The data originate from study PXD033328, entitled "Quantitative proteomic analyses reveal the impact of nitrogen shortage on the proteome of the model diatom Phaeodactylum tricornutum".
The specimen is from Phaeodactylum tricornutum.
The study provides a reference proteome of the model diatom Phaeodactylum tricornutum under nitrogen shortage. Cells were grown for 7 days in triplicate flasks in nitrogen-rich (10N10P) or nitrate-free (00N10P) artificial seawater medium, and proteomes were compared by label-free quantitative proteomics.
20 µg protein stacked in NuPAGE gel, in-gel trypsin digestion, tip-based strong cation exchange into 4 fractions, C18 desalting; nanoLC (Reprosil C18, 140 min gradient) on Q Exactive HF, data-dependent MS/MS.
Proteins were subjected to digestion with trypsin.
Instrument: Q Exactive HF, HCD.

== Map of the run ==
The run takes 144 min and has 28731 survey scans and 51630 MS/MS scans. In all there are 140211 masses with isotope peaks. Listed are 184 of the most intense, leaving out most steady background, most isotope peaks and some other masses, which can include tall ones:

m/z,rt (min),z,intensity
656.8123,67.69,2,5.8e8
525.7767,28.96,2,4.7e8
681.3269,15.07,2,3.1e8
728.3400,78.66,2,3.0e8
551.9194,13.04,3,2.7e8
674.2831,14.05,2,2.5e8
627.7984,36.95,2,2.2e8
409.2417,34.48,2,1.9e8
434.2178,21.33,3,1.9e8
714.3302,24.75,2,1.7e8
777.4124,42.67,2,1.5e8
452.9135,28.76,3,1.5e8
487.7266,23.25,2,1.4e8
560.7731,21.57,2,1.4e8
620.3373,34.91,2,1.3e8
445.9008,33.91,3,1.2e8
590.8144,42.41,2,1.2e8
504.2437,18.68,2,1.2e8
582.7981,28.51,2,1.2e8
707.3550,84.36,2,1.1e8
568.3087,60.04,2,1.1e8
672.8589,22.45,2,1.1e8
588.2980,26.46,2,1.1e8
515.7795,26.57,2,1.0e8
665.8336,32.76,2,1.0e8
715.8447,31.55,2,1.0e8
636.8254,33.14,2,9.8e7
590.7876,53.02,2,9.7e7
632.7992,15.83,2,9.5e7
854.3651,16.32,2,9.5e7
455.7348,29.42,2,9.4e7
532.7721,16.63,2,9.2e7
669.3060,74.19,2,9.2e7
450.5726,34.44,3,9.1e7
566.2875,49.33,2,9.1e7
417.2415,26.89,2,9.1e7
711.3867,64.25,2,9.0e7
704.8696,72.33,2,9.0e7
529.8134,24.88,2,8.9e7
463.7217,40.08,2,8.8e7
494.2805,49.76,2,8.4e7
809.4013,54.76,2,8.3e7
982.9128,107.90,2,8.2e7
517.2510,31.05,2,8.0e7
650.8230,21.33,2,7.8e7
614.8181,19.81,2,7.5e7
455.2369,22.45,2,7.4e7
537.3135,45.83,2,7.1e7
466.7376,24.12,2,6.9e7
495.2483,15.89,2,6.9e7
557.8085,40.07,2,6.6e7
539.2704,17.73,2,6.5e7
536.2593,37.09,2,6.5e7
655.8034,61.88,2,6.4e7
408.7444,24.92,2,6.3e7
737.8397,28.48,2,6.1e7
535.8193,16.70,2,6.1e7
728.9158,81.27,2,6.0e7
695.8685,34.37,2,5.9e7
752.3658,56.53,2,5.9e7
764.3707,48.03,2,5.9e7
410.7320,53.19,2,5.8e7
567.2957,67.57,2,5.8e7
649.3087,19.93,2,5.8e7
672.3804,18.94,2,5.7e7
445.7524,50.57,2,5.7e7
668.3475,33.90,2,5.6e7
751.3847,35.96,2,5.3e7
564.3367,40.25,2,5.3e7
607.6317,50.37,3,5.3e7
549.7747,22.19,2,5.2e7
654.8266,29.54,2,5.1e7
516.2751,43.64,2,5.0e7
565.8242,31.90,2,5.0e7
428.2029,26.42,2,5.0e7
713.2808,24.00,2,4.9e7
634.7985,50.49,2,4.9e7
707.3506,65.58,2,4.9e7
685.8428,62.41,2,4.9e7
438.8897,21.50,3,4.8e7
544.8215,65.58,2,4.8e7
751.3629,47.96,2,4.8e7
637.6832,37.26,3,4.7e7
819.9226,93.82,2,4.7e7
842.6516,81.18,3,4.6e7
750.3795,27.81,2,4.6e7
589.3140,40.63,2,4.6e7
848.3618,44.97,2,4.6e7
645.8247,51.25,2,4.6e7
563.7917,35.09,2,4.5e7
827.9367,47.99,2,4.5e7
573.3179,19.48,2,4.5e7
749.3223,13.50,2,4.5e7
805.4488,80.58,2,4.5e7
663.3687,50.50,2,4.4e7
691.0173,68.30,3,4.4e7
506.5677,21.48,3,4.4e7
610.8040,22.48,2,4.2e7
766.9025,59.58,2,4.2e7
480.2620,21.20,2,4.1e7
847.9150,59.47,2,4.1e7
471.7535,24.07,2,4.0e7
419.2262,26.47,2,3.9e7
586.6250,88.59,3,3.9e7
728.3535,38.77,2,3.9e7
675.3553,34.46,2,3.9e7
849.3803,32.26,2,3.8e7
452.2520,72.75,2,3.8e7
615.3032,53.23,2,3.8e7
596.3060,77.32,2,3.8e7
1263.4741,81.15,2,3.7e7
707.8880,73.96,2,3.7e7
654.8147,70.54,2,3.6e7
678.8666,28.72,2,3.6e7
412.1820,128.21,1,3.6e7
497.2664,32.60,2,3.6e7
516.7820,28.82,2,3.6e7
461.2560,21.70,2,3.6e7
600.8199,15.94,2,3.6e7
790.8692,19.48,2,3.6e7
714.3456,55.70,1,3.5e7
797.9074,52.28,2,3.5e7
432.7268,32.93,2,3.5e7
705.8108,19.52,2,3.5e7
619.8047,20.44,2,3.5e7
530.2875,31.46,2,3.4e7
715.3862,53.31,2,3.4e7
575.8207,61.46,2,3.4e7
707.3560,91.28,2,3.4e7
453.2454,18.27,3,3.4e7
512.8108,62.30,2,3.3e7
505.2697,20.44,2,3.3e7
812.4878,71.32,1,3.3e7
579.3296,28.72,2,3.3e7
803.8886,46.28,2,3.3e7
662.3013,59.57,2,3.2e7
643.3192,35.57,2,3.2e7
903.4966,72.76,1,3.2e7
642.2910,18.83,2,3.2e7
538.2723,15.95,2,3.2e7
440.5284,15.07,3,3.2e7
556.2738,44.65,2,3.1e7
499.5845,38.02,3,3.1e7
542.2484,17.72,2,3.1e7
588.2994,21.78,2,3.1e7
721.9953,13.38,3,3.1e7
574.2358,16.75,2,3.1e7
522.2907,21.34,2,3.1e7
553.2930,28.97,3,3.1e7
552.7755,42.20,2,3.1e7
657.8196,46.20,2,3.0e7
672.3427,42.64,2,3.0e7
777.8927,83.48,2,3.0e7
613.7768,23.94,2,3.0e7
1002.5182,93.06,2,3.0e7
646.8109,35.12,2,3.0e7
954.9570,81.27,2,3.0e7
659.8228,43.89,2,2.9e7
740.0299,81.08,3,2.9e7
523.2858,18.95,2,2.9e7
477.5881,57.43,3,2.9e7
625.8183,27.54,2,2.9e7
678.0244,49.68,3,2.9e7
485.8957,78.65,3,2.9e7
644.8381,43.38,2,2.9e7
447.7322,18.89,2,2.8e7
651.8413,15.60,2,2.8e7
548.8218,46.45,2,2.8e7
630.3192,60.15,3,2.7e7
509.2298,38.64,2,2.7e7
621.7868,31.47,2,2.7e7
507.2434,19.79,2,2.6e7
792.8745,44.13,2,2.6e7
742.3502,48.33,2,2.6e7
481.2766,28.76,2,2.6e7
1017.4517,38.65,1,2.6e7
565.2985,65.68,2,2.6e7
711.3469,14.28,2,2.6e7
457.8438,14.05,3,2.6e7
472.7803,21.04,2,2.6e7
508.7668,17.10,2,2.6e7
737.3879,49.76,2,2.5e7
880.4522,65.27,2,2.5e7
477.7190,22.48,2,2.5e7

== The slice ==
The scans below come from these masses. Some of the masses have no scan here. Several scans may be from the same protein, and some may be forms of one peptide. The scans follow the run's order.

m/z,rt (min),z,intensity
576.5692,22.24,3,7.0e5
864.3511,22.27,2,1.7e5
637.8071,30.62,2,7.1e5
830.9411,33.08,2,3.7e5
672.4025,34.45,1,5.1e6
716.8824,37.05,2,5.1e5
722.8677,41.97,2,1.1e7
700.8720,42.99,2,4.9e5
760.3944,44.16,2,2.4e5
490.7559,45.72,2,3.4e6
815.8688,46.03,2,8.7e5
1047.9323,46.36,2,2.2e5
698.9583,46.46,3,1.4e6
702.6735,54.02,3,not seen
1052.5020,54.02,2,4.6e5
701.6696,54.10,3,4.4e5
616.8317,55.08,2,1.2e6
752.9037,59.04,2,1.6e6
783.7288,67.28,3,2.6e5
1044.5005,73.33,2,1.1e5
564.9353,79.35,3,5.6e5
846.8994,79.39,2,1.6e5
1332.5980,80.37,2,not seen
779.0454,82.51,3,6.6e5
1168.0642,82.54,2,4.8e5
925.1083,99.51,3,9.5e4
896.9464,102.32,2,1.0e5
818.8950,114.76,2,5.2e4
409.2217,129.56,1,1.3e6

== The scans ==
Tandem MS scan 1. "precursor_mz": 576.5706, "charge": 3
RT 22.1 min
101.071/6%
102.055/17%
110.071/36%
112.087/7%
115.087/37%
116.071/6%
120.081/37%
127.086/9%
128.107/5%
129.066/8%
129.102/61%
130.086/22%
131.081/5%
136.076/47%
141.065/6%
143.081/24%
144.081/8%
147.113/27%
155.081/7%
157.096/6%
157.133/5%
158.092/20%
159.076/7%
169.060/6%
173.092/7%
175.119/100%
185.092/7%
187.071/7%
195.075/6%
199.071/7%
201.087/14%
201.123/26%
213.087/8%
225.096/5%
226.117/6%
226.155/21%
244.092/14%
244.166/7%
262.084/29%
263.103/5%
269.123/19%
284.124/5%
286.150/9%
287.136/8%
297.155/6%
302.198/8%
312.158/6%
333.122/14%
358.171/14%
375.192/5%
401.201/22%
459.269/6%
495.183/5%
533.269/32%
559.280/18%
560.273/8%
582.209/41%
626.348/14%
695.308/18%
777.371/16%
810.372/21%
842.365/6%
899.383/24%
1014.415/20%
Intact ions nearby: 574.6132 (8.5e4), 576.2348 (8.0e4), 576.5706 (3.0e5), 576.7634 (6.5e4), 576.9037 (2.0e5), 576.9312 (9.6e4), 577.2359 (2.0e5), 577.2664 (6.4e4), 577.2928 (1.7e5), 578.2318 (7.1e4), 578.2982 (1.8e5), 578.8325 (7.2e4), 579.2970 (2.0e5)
Ranking:
* AAEM[Oxidation]ASHDGFLSC[Carbamidomethyl]C[Carbamidomethyl]R 99%
From: G protein beta subunit (PHATRDRAFT_21897, B7G4U5)
Annotation:
175.119 → y(1)
582.209 → y(4)
115.087 → a(2)
120.081 → F immonium
110.071 → H immonium
899.383 → y(7)
143.081 → b(2)
1014.415 → y(8)
158.092 → y(1)-NH3
695.308 → y(5)
102.055 → E immonium
112.087 → R-NH3 immonium
842.365 → y(6)
495.183 → y(3)

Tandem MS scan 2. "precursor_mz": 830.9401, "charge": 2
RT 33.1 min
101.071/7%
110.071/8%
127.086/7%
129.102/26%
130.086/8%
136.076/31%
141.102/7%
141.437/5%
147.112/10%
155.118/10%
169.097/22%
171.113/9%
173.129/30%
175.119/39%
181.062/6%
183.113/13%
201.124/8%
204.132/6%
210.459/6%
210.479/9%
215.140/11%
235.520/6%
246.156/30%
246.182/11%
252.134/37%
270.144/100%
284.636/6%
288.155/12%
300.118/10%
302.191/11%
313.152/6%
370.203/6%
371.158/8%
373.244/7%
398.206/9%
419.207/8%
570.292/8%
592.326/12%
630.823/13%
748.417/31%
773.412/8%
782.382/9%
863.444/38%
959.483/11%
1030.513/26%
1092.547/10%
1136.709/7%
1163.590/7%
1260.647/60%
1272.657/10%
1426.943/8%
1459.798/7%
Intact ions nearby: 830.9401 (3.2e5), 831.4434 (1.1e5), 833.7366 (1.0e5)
Ranking:
* LSSIPATQN[Deamidated]GVSTSAVK 99%
From: Uncharacterized protein (PTTT1_LOCUS48828, A0A8J9X7Z3)
Annotation:
270.144 → b(3)-H2O
1260.647 → y(13)
863.444 → y(9)
748.417 → y(8)
173.129 → a(2)
129.102 → y(1)-H2O
169.097 → internal PA
183.113 → b(2)-H2O
630.823 → y(13)^2
592.326 → y(6)
288.155 → b(3)
246.182 → y(2)
1092.547 → y(11)
147.112 → y(1)
398.206 → internal PATQ
171.113 → internal AV
130.086 → y(1)-NH3
201.124 → b(2)
1163.590 → y(12)
141.102 → internal PA-CO
101.071 → Q immonium

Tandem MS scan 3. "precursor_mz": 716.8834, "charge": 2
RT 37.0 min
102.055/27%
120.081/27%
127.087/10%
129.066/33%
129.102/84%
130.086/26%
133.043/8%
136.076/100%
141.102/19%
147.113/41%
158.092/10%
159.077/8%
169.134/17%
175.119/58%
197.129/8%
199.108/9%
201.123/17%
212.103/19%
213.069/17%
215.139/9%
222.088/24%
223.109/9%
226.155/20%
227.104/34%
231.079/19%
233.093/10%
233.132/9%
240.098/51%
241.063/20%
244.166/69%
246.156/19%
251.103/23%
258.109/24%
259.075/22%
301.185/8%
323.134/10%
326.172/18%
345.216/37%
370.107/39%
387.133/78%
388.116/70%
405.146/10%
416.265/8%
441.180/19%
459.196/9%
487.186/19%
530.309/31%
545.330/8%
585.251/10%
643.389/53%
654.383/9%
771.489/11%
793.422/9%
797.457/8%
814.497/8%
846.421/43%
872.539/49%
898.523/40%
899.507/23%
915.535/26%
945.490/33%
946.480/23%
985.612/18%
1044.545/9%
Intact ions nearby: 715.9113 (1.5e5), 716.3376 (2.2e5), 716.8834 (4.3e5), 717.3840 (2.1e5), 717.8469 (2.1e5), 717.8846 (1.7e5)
Ranking:
* EQM[Oxidation]ITK[Carbamyl]LNAVAR 90%
From: ATP synthase subunit b (PHATR_43841, B5Y4I1)
Annotation:
387.133 → b(3)-H2O
388.116 → b(3)-NH3
175.119 → y(1)
643.389 → y(6)
240.098 → b(2)-H2O
898.523 → y(8)-NH3
530.309 → y(5)
102.055 → a(1)
915.535 → y(8)
258.109 → b(2)
246.156 → y(2)
405.146 → b(3)
158.092 → y(1)-NH3
416.265 → y(4)
814.497 → y(7)
797.457 → y(7)-NH3

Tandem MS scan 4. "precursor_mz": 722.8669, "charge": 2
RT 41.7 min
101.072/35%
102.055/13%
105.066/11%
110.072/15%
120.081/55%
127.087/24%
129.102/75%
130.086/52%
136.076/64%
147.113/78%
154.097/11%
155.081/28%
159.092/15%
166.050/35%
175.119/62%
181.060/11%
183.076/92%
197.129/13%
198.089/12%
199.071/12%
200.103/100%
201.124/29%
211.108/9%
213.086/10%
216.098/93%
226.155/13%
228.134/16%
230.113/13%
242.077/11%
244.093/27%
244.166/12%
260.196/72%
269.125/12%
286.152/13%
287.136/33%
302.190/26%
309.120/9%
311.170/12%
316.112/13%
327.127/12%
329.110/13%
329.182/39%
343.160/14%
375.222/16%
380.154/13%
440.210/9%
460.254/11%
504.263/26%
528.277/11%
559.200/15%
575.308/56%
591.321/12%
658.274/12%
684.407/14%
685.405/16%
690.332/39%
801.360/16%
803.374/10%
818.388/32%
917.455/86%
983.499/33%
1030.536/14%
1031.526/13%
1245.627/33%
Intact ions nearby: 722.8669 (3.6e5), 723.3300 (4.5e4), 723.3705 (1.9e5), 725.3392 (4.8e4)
Ranking:
* AQSQIVQDAEDIK 99%
From: ATP synthase subunit b (PHATR_43841, B5Y4I1)
Annotation:
200.103 → b(2)
216.098 → internal QS
183.076 → b(2)-NH3
917.455 → y(8)
147.113 → y(1)
129.102 → y(1)-H2O
260.196 → y(2)
575.308 → y(5)
130.086 → y(1)-NH3
690.332 → y(6)
329.182 → internal SQI
101.072 → Q immonium
287.136 → b(3)
1245.627 → y(11)
818.388 → y(7)
244.093 → internal QD
504.263 → y(4)
228.134 → internal VQ
801.360 → y(7)-NH3
375.222 → y(3)
1030.536 → y(9)
343.160 → internal VQD
316.112 → internal DAE
102.055 → E immonium
198.089 → internal QS-H2O
311.170 → internal SQI-H2O
269.125 → b(3)-H2O
528.277 → b(5)

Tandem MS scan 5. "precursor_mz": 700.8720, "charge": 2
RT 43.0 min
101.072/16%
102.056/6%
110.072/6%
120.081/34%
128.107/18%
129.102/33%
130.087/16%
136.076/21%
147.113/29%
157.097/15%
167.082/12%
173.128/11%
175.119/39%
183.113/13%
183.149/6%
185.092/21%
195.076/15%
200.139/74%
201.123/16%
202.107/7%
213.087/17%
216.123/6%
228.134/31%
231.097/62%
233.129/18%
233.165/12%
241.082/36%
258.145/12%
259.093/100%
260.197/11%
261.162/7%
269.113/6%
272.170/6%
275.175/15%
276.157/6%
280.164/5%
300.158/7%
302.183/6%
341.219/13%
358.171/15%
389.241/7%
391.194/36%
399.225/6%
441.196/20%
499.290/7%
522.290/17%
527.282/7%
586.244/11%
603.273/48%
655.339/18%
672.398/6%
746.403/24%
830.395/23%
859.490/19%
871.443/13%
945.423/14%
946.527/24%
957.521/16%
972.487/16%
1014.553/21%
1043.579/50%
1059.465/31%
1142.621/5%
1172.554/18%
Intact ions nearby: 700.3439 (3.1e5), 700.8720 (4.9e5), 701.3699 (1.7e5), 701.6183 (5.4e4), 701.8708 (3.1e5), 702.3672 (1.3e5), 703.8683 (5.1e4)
Ranking:
* EEVPSLTQQIEK 90%
From: G protein beta subunit (PHATRDRAFT_21897, B7G4U5)
Annotation:
259.093 → b(2)
231.097 → a(2)
1043.579 → y(9)
241.082 → b(2)-H2O
129.102 → y(1)-H2O
147.113 → y(1)
946.527 → y(8)
746.403 → y(6)
859.490 → y(7)
655.339 → b(6)
522.290 → y(9)^2
101.072 → Q immonium
130.087 → y(1)-NH3
358.171 → internal TQQ
258.145 → y(2)-H2O
389.241 → y(3)
527.282 → internal PSLTQ
499.290 → y(4)-H2O
399.225 → internal PSLT
102.056 → a(1)
276.157 → y(2)
1142.621 → y(10)

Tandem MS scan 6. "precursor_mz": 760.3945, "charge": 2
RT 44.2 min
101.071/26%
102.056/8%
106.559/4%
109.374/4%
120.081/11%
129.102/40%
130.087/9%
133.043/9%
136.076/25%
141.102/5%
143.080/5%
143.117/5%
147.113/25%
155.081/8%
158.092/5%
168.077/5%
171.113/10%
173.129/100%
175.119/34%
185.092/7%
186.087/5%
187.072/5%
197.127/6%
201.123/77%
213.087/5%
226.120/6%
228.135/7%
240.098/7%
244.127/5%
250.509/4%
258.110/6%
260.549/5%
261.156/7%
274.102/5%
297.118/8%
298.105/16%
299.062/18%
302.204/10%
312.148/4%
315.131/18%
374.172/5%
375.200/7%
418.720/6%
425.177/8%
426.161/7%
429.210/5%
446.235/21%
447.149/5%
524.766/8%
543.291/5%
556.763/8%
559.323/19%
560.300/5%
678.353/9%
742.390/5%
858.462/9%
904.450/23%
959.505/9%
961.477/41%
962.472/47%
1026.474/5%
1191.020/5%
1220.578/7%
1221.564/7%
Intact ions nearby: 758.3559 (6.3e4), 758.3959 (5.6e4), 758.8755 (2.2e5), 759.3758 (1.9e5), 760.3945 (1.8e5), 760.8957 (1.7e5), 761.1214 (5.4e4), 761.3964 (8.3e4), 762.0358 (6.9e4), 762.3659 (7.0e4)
Ranking:
* TVVTC[Carbamidomethyl]TGELLANNK 99%
From: Uncharacterized protein (PTTT1_LOCUS48828, A0A8J9X7Z3)
Annotation:
173.129 → a(2)
201.123 → b(2)
962.472 → b(9) 13C
961.477 → b(9)
129.102 → y(1)-H2O
147.113 → y(1)
446.235 → y(4)
559.323 → y(5)
959.505 → y(9)
133.043 → C(cam) immonium
858.462 → y(8)
130.087 → y(1)-NH3
102.056 → E immonium
261.156 → y(2)
375.200 → y(3)
1220.578 → y(11)
187.072 → internal GE
186.087 → internal AN
429.210 → y(4)-NH3
158.092 → internal AN-CO
244.127 → y(2)-NH3

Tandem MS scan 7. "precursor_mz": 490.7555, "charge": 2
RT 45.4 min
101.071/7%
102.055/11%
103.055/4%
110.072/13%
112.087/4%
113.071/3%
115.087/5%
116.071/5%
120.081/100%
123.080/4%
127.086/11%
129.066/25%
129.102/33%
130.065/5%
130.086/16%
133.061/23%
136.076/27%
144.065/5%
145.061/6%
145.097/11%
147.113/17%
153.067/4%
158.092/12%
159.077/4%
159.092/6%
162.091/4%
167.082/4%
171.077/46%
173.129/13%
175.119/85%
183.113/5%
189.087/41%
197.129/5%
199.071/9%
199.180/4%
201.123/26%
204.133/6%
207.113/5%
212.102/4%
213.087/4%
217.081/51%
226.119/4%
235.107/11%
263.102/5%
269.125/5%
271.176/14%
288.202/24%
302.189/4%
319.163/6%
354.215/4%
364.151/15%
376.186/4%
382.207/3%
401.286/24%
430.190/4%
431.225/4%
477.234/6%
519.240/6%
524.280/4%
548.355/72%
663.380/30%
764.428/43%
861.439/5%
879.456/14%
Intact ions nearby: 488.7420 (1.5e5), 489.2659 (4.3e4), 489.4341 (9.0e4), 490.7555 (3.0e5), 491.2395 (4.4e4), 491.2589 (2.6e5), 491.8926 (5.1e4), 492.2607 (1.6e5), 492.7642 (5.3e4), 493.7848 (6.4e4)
Ranking:
* TDTDFIIR 99%
From: Uncharacterized protein (PHATRDRAFT_43716, B7FT77)
Annotation:
120.081 → F immonium
175.119 → y(1)
548.355 → y(4)
217.081 → b(2)
764.428 → y(6)
189.087 → a(2)
663.380 → y(5)
288.202 → y(2)
401.286 → y(3)
364.151 → internal TDF
271.176 → y(2)-NH3
879.456 → y(7)
158.092 → y(1)-NH3
235.107 → internal DF-CO
199.071 → b(2)-H2O
477.234 → internal TDFI
861.439 → y(7)-H2O
263.102 → internal DF
376.186 → internal DFI
112.087 → R-NH3 immonium
431.225 → y(7)-H2O^2

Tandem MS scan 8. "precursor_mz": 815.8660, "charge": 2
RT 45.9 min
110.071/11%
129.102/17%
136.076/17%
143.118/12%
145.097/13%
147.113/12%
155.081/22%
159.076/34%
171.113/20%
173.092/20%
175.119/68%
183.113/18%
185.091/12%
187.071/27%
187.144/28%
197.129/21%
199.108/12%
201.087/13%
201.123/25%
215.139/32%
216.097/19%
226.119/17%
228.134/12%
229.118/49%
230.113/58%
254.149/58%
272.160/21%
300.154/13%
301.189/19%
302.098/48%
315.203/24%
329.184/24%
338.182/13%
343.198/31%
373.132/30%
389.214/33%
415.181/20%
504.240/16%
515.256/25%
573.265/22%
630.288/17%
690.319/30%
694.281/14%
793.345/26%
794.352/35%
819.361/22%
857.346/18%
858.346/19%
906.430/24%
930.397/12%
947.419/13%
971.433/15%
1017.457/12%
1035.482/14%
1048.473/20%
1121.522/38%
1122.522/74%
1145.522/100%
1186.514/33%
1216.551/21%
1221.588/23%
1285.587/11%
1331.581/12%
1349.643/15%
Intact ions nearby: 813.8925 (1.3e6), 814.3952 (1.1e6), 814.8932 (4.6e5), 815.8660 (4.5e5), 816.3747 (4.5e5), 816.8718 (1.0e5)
Ranking:
* IDADAPTQEWDVDR 90%
From: Methyltransferase domain-containing protein (PHATRDRAFT_48751, B7G890)
Annotation:
1145.522 → y(9)
175.119 → y(1)
229.118 → b(2)
302.098 → internal DAD
389.214 → y(3)
373.132 → internal DADA
690.319 → y(5)
201.123 → a(2)
819.361 → y(6)
573.265 → y(9)^2
272.160 → a(3)
1216.551 → y(10)
1048.473 → y(8)
415.181 → b(4)
504.240 → y(4)
300.154 → b(3)
947.419 → y(7)
1331.581 → y(11)
930.397 → y(7)-NH3

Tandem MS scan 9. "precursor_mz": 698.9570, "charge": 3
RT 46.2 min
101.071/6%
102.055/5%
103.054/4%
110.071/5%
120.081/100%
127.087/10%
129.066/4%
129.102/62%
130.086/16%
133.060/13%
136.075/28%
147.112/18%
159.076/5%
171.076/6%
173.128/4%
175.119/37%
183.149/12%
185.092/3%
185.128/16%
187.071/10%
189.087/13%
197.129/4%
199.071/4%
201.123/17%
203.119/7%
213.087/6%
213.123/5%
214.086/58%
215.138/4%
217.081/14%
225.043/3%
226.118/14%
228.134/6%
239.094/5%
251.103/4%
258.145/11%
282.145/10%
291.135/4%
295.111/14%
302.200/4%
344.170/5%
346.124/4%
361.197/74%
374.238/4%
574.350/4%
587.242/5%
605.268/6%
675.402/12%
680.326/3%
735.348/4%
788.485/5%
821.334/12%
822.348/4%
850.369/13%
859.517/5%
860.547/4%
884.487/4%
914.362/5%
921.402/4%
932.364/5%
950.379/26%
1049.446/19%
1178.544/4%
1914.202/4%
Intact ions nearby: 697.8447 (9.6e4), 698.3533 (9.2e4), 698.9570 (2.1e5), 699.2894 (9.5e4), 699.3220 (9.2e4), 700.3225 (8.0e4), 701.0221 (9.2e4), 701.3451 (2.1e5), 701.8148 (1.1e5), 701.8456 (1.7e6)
Ranking:
* FM[Oxidation]TEDYDKVETDEDWR 99%
From: Uncharacterized protein (PHATRDRAFT_43716, B7FT77)
Annotation:
120.081 → F immonium
361.197 → y(2)
175.119 → y(1)
136.075 → Y immonium
950.379 → y(7)
1049.446 → y(8)
217.081 → internal TD
295.111 → b(2)
189.087 → internal TD-CO
850.369 → y(13)^2
821.334 → y(6)
605.268 → y(4)
102.055 → E immonium
344.170 → y(2)-NH3
932.364 → y(7)-H2O
346.124 → internal TED
199.071 → internal TD-H2O

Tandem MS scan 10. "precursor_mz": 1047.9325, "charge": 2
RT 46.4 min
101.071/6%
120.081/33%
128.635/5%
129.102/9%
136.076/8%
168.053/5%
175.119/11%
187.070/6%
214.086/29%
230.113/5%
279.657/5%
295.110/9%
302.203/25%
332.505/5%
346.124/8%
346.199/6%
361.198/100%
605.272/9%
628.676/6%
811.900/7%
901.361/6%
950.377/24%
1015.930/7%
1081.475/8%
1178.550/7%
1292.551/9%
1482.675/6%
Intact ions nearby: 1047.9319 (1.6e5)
The same neutral mass as scan 9, in a different charge state and at about the same time. Recurring here: scan 9's b(2), y(1), y(2), y(4) and y(7).
Ranking:
* FM[Oxidation]TEDYDKVETDEDWR 90%
From: Uncharacterized protein (PHATRDRAFT_43716, B7FT77)
Annotation:
361.198 → y(2)
120.081 → F immonium
950.377 → y(7)
175.119 → y(1)
1292.551 → y(10)
605.272 → y(4)
295.110 → b(2)
346.124 → internal TED
136.076 → Y immonium
1081.475 → b(9)-CH4SO
1015.930 → p-CH4SO^2

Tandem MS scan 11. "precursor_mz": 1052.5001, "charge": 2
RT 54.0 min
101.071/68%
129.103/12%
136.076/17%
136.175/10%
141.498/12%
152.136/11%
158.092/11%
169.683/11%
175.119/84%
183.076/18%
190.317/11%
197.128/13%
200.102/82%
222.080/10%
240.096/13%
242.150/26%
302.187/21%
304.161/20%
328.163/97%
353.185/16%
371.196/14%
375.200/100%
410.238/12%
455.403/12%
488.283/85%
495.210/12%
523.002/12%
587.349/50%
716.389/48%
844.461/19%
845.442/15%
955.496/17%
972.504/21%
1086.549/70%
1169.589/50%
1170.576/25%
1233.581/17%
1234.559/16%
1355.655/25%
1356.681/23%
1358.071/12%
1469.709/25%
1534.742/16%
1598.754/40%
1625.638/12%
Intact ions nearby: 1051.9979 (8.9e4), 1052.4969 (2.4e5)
Ranking:
* AQQLENWM[Oxidation]NQQEVLAER with an M+1 precursor 98%
From: Uncharacterized protein (PHATRDRAFT_43716, B7FT77)
Annotation:
375.200 → y(3)
328.163 → b(3)
488.283 → y(4)
175.119 → y(1)
200.102 → b(2)
1086.549 → y(9)
101.071 → Q immonium
1169.589 → y(10)-CH4SO
587.349 → y(5)
716.389 → y(6)
1598.754 → y(13)-CH4SO
242.150 → internal QL
1469.709 → y(12)-CH4SO
972.504 → y(8)
304.161 → y(2)
844.461 → y(7)
183.076 → b(2)-NH3
1233.581 → y(10)
955.496 → y(8)-NH3
158.092 → y(1)-NH3

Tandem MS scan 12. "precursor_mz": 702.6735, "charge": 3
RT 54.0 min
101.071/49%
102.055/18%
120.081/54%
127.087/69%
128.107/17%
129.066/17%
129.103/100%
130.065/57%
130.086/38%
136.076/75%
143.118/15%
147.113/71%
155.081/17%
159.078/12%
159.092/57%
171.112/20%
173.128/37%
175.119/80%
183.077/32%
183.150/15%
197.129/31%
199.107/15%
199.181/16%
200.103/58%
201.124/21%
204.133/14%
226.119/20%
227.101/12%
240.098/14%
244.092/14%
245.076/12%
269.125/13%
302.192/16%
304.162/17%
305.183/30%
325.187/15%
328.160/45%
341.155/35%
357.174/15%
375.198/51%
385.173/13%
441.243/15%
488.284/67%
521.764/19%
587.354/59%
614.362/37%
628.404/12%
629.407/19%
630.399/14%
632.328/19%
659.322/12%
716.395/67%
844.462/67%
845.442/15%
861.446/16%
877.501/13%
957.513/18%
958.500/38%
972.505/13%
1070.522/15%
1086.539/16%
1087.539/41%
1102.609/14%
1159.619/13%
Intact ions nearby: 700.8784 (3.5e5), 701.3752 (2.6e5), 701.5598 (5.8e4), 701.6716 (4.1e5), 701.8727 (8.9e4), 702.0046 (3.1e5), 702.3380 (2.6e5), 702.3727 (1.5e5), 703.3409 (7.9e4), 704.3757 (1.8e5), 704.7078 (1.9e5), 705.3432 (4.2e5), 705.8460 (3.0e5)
Ranking:
* AQQLENWM[Oxidation]NQQEVLAER with an M+3 precursor 90%
* AQQLENWM[Oxidation]N[Deamidated]QQEVLAER with an M+2 precursor 5%
The extra dalton could be deamidation or an isotope peak.
From: Uncharacterized protein (PHATRDRAFT_43716, B7FT77)
Annotation (top candidate):
175.119 → y(1)
844.462 → y(7)
716.395 → y(6)
488.284 → y(4)
587.354 → y(5)
200.103 → b(2)
159.092 → W immonium
375.198 → y(3)
101.071 → Q immonium
328.160 → b(3)
1087.539 → y(9) 13C
183.077 → b(2)-NH3
102.055 → E immonium
304.162 → y(2)
1086.539 → y(9)
441.243 → b(4)
357.174 → internal LEN
972.505 → y(8)

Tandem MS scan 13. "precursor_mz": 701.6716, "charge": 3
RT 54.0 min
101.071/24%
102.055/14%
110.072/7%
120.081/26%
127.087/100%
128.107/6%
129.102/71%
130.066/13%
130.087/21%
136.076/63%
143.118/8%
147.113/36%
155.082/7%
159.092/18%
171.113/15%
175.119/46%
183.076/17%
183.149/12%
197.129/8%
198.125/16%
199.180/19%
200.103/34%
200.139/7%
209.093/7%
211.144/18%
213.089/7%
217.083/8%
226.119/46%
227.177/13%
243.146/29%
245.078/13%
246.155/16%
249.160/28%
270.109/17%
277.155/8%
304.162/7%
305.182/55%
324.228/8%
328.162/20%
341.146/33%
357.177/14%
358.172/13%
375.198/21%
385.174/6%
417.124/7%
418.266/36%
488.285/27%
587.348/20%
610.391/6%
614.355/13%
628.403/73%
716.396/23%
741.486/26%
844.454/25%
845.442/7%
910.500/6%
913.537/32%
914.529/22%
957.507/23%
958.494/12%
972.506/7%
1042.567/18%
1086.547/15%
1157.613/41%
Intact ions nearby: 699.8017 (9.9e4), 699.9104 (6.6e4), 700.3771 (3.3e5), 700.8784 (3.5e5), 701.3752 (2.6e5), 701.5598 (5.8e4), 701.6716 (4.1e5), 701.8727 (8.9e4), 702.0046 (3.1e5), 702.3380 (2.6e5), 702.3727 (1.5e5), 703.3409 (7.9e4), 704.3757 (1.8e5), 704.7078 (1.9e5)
Ranking:
* AQQLENWM[Oxidation]NQQEVLAER 99%
From: Uncharacterized protein (PHATRDRAFT_43716, B7FT77)
Annotation:
175.119 → y(1)
200.103 → b(2)
488.285 → y(4)
844.454 → y(7)
101.071 → Q immonium
716.396 → y(6)
375.198 → y(3)
328.162 → b(3)
587.348 → y(5)
159.092 → W immonium
183.076 → b(2)-NH3
1086.547 → y(9)
102.055 → E immonium
357.177 → internal LEN
358.172 → y(3)-NH3
304.162 → y(2)
972.506 → y(8)

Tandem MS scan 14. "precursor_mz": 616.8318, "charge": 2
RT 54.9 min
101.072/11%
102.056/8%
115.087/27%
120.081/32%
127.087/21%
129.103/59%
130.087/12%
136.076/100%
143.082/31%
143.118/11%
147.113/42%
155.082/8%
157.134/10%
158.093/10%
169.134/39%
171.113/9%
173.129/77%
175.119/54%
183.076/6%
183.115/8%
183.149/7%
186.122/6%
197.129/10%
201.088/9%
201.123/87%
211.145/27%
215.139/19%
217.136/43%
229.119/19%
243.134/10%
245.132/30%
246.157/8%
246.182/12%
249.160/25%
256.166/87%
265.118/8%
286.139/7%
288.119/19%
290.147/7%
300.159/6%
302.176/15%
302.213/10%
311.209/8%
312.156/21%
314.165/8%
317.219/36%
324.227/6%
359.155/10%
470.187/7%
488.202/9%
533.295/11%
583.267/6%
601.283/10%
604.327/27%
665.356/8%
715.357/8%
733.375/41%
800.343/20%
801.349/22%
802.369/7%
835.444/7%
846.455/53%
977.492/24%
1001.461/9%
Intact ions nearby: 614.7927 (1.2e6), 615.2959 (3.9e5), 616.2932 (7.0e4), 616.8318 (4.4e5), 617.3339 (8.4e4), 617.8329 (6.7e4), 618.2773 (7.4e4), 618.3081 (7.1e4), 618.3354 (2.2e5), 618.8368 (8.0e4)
Ranking:
* AALMLEATDAVK 99%
From: ATP synthase subunit b (PHATR_43841, B5Y4I1)
Annotation:
256.166 → b(3)
129.103 → y(1)-H2O
846.455 → y(8)
147.113 → y(1)
733.375 → y(7)
317.219 → y(3)
143.082 → b(2)
115.087 → a(2)
604.327 → y(6)
977.492 → y(9)
288.119 → internal ATD
246.182 → y(2)
130.087 → y(1)-NH3
533.295 → y(5)
359.155 → internal ATDA
715.357 → y(7)-H2O
102.056 → E immonium
286.139 → internal DAV

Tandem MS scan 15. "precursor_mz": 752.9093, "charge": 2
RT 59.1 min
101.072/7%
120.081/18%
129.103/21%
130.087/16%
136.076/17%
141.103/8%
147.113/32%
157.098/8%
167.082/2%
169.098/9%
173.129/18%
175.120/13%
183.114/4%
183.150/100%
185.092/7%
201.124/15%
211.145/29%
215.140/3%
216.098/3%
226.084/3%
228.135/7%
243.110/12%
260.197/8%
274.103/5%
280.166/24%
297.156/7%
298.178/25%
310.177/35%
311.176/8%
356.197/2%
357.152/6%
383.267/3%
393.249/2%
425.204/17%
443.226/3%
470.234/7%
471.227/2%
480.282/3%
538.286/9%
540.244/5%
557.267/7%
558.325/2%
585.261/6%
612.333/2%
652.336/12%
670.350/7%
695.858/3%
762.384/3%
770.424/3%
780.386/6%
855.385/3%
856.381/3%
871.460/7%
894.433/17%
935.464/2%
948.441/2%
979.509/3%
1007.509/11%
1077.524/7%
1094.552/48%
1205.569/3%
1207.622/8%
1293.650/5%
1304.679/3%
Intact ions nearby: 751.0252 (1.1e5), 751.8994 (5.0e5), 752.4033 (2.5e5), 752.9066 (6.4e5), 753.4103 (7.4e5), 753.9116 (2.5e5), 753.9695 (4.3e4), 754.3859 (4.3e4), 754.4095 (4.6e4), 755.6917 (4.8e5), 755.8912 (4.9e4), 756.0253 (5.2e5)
Ranking:
* LSPISLNQNIDYK 90%
From: Small ribosomal subunit protein bS18c (rps18, A0T0D4)
Annotation:
183.150 → internal PI-CO
1094.552 → y(9)
310.177 → y(2)
147.113 → y(1)
211.145 → internal PI
298.178 → b(3)
280.166 → b(3)-H2O
129.103 → y(1)-H2O
173.129 → a(2)
894.433 → y(7)
136.076 → Y immonium
425.204 → y(3)
130.087 → y(1)-NH3
201.124 → b(2)
652.336 → y(5)
243.110 → internal NQ
1007.509 → y(8)
538.286 → y(4)
157.098 → internal SP-CO
1207.622 → y(10)
185.092 → internal SP
228.135 → internal LN
470.234 → internal LNQN
1077.524 → y(9)-NH3
101.072 → Q immonium
780.386 → y(6)
357.152 → internal NQN
183.114 → b(2)-H2O
480.282 → b(5)-H2O
762.384 → y(6)-H2O
1304.679 → y(11)
443.226 → internal SLNQ
167.082 → internal SP-H2O
393.249 → b(4)-H2O
356.197 → internal LNQ

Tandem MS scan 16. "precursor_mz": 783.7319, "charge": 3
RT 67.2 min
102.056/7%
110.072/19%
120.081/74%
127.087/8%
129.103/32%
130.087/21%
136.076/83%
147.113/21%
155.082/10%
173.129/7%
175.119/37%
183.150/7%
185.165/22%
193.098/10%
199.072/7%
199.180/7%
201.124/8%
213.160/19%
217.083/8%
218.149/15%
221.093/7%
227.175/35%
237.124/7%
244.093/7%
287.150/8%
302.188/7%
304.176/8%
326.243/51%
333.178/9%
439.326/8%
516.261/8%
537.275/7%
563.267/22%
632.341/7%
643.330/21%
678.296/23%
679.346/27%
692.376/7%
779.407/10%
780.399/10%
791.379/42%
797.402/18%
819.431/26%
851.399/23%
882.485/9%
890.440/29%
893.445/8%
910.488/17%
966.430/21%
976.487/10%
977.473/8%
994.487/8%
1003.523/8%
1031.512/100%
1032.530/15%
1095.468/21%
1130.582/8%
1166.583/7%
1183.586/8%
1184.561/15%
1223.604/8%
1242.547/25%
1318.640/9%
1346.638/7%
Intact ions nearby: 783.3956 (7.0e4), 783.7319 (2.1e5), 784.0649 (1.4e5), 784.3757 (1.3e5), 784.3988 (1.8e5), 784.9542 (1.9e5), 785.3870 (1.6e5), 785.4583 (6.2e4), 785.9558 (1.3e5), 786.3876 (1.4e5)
Ranking:
* FRPQNPGLSEGYLVIDTEDAK 99%
From: Uncharacterized protein (PHATRDRAFT_43716, B7FT77)
Annotation:
136.076 → Y immonium
120.081 → F immonium
326.243 → internal LVI
791.379 → y(7)
129.103 → y(1)-H2O
890.440 → y(8)
678.296 → y(6)
563.267 → y(5)
185.165 → internal LV-CO
130.087 → y(1)-NH3
643.330 → b(5)
147.113 → y(1)
213.160 → internal LV
797.402 → b(7)
910.488 → b(8)
218.149 → y(2)
193.098 → internal GY-CO
155.082 → internal PG
779.407 → b(7)-H2O
333.178 → y(3)
1003.523 → y(9)
304.176 → b(2)
201.124 → y(2)-NH3
1183.586 → b(11)
893.445 → b(8)-NH3
287.150 → b(2)-NH3
1223.604 → y(11)
127.087 → internal PG-CO
217.083 → internal SE
221.093 → internal GY
1346.638 → b(12)
102.056 → E immonium
1166.583 → y(10)
199.072 → internal SE-H2O

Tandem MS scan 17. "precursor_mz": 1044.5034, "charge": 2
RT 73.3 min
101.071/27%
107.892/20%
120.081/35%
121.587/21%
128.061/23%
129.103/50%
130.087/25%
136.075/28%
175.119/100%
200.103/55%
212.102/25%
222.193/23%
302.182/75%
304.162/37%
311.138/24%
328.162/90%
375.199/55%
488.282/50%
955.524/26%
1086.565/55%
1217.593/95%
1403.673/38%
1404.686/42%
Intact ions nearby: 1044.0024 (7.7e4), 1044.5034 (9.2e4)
Ranking:
* AQQLENWMNQQEVLAER with an M+1 precursor 98%
From: Uncharacterized protein (PHATRDRAFT_43716, B7FT77)
Annotation:
175.119 → y(1)
1217.593 → y(10)
328.162 → b(3)
200.103 → b(2)
1086.565 → y(9)
375.199 → y(3)
488.282 → y(4)
1404.686 → y(11) 13C
1403.673 → y(11)
304.162 → y(2)
101.071 → Q immonium
311.138 → b(3)-NH3

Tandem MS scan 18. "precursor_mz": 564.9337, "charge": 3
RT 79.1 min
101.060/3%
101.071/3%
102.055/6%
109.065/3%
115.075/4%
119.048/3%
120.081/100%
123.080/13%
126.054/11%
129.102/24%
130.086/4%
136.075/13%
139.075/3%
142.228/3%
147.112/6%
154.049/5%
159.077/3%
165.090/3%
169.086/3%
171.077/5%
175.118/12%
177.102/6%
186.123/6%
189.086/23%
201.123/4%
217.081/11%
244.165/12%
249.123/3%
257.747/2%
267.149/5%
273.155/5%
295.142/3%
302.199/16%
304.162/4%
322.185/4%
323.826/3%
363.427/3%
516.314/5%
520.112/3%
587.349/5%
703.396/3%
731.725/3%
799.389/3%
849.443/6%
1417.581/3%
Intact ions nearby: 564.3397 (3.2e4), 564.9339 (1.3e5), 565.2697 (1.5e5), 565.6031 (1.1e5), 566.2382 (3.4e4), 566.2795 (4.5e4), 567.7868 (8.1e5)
Ranking:
* SEGFFFEFDASGKPK 90%
From: ATP synthase subunit b (PHATR_43841, B5Y4I1)
Annotation:
120.081 → F immonium
129.102 → y(1)-H2O
189.086 → a(2)
244.165 → y(2)
217.081 → b(2)
147.112 → y(1)
186.123 → internal GK
102.055 → E immonium
849.443 → y(8)
267.149 → internal FF-CO
273.155 → internal SGK
587.349 → y(6)
516.314 → y(5)
130.086 → y(1)-NH3
159.077 → internal AS
295.142 → internal FF

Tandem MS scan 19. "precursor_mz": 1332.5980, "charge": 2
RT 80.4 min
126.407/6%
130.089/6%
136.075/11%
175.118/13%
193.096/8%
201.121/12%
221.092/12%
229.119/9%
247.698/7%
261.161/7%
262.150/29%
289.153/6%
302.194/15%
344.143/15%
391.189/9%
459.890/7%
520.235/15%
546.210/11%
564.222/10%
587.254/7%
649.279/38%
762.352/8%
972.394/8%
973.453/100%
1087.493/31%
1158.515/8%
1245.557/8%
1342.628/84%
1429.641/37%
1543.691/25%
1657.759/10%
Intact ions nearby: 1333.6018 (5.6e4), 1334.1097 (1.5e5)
Ranking:
* GYLDDLSDELNSPSANPNIEEESR 99%
From: Uncharacterized protein (PHATRDRAFT_43716, B7FT77)
Annotation:
973.453 → y(8)
1342.628 → y(12)
649.279 → y(5)
1429.641 → y(13)
1087.493 → y(9)
262.150 → y(2)
1543.691 → y(14)
520.235 → y(4)
344.143 → internal LDD
175.118 → y(1)
221.092 → b(2)
201.121 → internal LS
136.075 → Y immonium
546.210 → b(5)-H2O
564.222 → b(5)
391.189 → y(3)
229.119 → internal LD
762.352 → y(6)
1245.557 → y(11)
1158.515 → y(10)
193.096 → a(2)

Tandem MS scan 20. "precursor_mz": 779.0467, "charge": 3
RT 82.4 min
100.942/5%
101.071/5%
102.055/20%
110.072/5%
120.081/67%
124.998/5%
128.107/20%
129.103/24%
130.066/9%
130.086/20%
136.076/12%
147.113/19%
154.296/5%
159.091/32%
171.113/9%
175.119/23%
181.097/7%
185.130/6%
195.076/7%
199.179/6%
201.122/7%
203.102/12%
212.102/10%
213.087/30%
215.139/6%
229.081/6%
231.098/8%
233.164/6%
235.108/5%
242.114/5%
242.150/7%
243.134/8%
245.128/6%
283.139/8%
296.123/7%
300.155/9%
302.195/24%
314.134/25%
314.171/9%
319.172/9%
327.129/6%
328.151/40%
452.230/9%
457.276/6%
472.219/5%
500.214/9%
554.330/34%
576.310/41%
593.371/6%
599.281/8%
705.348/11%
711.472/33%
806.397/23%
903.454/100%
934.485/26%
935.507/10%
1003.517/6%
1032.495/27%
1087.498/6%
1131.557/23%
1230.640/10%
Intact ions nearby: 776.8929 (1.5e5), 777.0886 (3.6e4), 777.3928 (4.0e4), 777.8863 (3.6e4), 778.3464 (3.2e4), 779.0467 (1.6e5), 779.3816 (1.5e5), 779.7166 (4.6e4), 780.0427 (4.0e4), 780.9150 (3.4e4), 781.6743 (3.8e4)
Ranking:
* AAFSAGTPTDWVVEPTEGSLSGR 90%
From: Uncharacterized protein (PHATRDRAFT_43716, B7FT77)
Annotation:
903.454 → y(9)
120.081 → F immonium
576.310 → y(6)
328.151 → internal EPT
159.091 → W immonium
213.087 → internal TE-H2O
1032.495 → y(10)
314.134 → internal PTD
806.397 → y(8)
1131.557 → y(11)
175.119 → y(1)
102.055 → E immonium
203.102 → internal TE-CO
705.348 → y(7)
1230.640 → y(12)
319.172 → y(3)
300.155 → internal TPT
452.230 → y(9)^2
500.214 → internal PTDW
231.098 → internal TE
599.281 → internal PTDWV
296.123 → internal PTD-H2O
201.122 → internal SL
235.108 → internal FS

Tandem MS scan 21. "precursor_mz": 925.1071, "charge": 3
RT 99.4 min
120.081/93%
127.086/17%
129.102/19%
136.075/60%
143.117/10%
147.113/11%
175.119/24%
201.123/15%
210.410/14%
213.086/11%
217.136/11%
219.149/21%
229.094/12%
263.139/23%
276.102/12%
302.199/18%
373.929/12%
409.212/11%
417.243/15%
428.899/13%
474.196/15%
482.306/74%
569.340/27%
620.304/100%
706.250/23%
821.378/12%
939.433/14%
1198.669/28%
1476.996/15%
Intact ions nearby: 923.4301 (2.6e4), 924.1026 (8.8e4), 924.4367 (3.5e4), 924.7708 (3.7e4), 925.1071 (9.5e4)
Ranking: no peptide assigned

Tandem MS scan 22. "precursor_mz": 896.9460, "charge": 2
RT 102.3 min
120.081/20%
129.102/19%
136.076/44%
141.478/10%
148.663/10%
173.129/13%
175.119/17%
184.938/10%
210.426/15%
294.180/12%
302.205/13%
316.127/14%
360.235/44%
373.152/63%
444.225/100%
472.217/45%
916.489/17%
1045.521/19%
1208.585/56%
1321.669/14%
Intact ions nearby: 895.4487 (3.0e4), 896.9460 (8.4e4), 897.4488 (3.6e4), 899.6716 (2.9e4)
Ranking:
* [Gln->pyro-Glu]-QFGGVIYEALEQDGKR 99%
From: ATP synthase subunit b (PHATR_43841, B5Y4I1)
Annotation:
444.225 → a(5)
373.152 → b(4)
1208.585 → y(10)
472.217 → b(5)
136.076 → Y immonium
360.235 → y(3)
120.081 → F immonium
1045.521 → y(9)
916.489 → y(8)
175.119 → y(1)
1321.669 → y(11)
316.127 → b(3)

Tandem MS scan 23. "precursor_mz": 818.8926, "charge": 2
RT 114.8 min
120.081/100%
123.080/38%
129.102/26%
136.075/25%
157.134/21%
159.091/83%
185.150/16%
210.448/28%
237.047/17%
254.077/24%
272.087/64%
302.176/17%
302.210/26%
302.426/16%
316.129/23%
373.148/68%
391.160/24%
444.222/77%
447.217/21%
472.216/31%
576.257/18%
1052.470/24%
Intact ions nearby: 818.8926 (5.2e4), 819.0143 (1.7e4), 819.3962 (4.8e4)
Compared with scan 22, the neutral mass is about 156.11 Da lighter. Recurring here: scan 22's b(3), b(4) and b(5). Shifted by that mass: that scan's y(10) to 1052.470 (y(9) here).
Ranking:
* [Gln->pyro-Glu]-QFGGVIYEALEQDGK 90%
From: ATP synthase subunit b (PHATR_43841, B5Y4I1)
Annotation:
120.081 → F immonium
444.222 → a(5)
373.148 → b(4)
472.216 → b(5)
129.102 → y(1)-H2O
136.075 → Y immonium
1052.470 → y(9)
316.129 → b(3)
447.217 → y(4)
576.257 → y(5)

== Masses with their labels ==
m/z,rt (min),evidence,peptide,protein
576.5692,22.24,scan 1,AAEM[Oxidation]ASHDGFLSC[Carbamidomethyl]C[Carbamidomethyl]R,G protein beta subunit (B7G4U5)
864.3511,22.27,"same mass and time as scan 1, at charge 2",AAEM[Oxidation]ASHDGFLSC[Carbamidomethyl]C[Carbamidomethyl]R,G protein beta subunit (B7G4U5)
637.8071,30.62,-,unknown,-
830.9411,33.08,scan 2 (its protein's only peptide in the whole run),LSSIPATQN[Deamidated]GVSTSAVK,Uncharacterized protein (A0A8J9X7Z3) (rests on one peptide)
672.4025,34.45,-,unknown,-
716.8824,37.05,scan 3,EQM[Oxidation]ITK[Carbamyl]LNAVAR,ATP synthase subunit b (B5Y4I1)
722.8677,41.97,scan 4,AQSQIVQDAEDIK,ATP synthase subunit b (B5Y4I1)
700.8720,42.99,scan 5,EEVPSLTQQIEK,G protein beta subunit (B7G4U5)
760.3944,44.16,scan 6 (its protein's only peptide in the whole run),TVVTC[Carbamidomethyl]TGELLANNK,Uncharacterized protein (A0A8J9X7Z3) (rests on one peptide)
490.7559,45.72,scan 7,TDTDFIIR,Uncharacterized protein (B7FT77)
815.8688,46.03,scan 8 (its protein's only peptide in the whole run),IDADAPTQEWDVDR,Methyltransferase domain-containing protein (B7G890) (rests on one peptide)
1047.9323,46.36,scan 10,FM[Oxidation]TEDYDKVETDEDWR,Uncharacterized protein (B7FT77)
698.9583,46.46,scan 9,FM[Oxidation]TEDYDKVETDEDWR,Uncharacterized protein (B7FT77)
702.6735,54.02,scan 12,AQQLENWM[Oxidation]NQQEVLAER with an M+3 precursor,Uncharacterized protein (B7FT77)
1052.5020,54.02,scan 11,AQQLENWM[Oxidation]NQQEVLAER with an M+1 precursor,Uncharacterized protein (B7FT77)
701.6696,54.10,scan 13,AQQLENWM[Oxidation]NQQEVLAER,Uncharacterized protein (B7FT77)
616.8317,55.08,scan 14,AALMLEATDAVK,ATP synthase subunit b (B5Y4I1)
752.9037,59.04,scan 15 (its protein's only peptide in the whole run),LSPISLNQNIDYK,rps18 (rests on one peptide)
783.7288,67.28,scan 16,FRPQNPGLSEGYLVIDTEDAK,Uncharacterized protein (B7FT77)
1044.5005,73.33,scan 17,AQQLENWMNQQEVLAER with an M+1 precursor,Uncharacterized protein (B7FT77)
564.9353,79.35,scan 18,SEGFFFEFDASGKPK,ATP synthase subunit b (B5Y4I1)
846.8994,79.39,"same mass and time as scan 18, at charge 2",SEGFFFEFDASGKPK,ATP synthase subunit b (B5Y4I1)
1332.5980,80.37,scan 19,GYLDDLSDELNSPSANPNIEEESR,Uncharacterized protein (B7FT77)
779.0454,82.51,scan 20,AAFSAGTPTDWVVEPTEGSLSGR,Uncharacterized protein (B7FT77)
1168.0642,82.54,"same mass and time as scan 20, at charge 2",AAFSAGTPTDWVVEPTEGSLSGR,Uncharacterized protein (B7FT77)
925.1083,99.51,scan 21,unknown,-
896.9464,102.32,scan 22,[Gln->pyro-Glu]-QFGGVIYEALEQDGKR,ATP synthase subunit b (B5Y4I1)
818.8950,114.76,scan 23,[Gln->pyro-Glu]-QFGGVIYEALEQDGK,ATP synthase subunit b (B5Y4I1)
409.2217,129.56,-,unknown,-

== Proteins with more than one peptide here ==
- Scans 1 and 5: 2 peptides of G protein beta subunit (PHATRDRAFT_21897, B7G4U5). These scans cover residues 13-24 and 136-150 of its 351 residues.
- Scans 2 and 6: 2 peptides of Uncharacterized protein (PTTT1_LOCUS48828, A0A8J9X7Z3). These scans cover residues 98-111 and 115-131 of its 261 residues.
- Scans 3, 4, 14, 18, 22 and 23: 6 peptides of ATP synthase subunit b (PHATR_43841, B5Y4I1). These scans cover residues 177-192, 217-229, 275-286 and 344-370 of its 373 residues.
- Scans 7, 9, 10, 11, 12, 13, 16, 17, 19 and 20: 6 peptides of Uncharacterized protein (PHATRDRAFT_43716, B7FT77). These scans cover residues 36-59, 146-162, 167-182 and 242-293 of its 304 residues.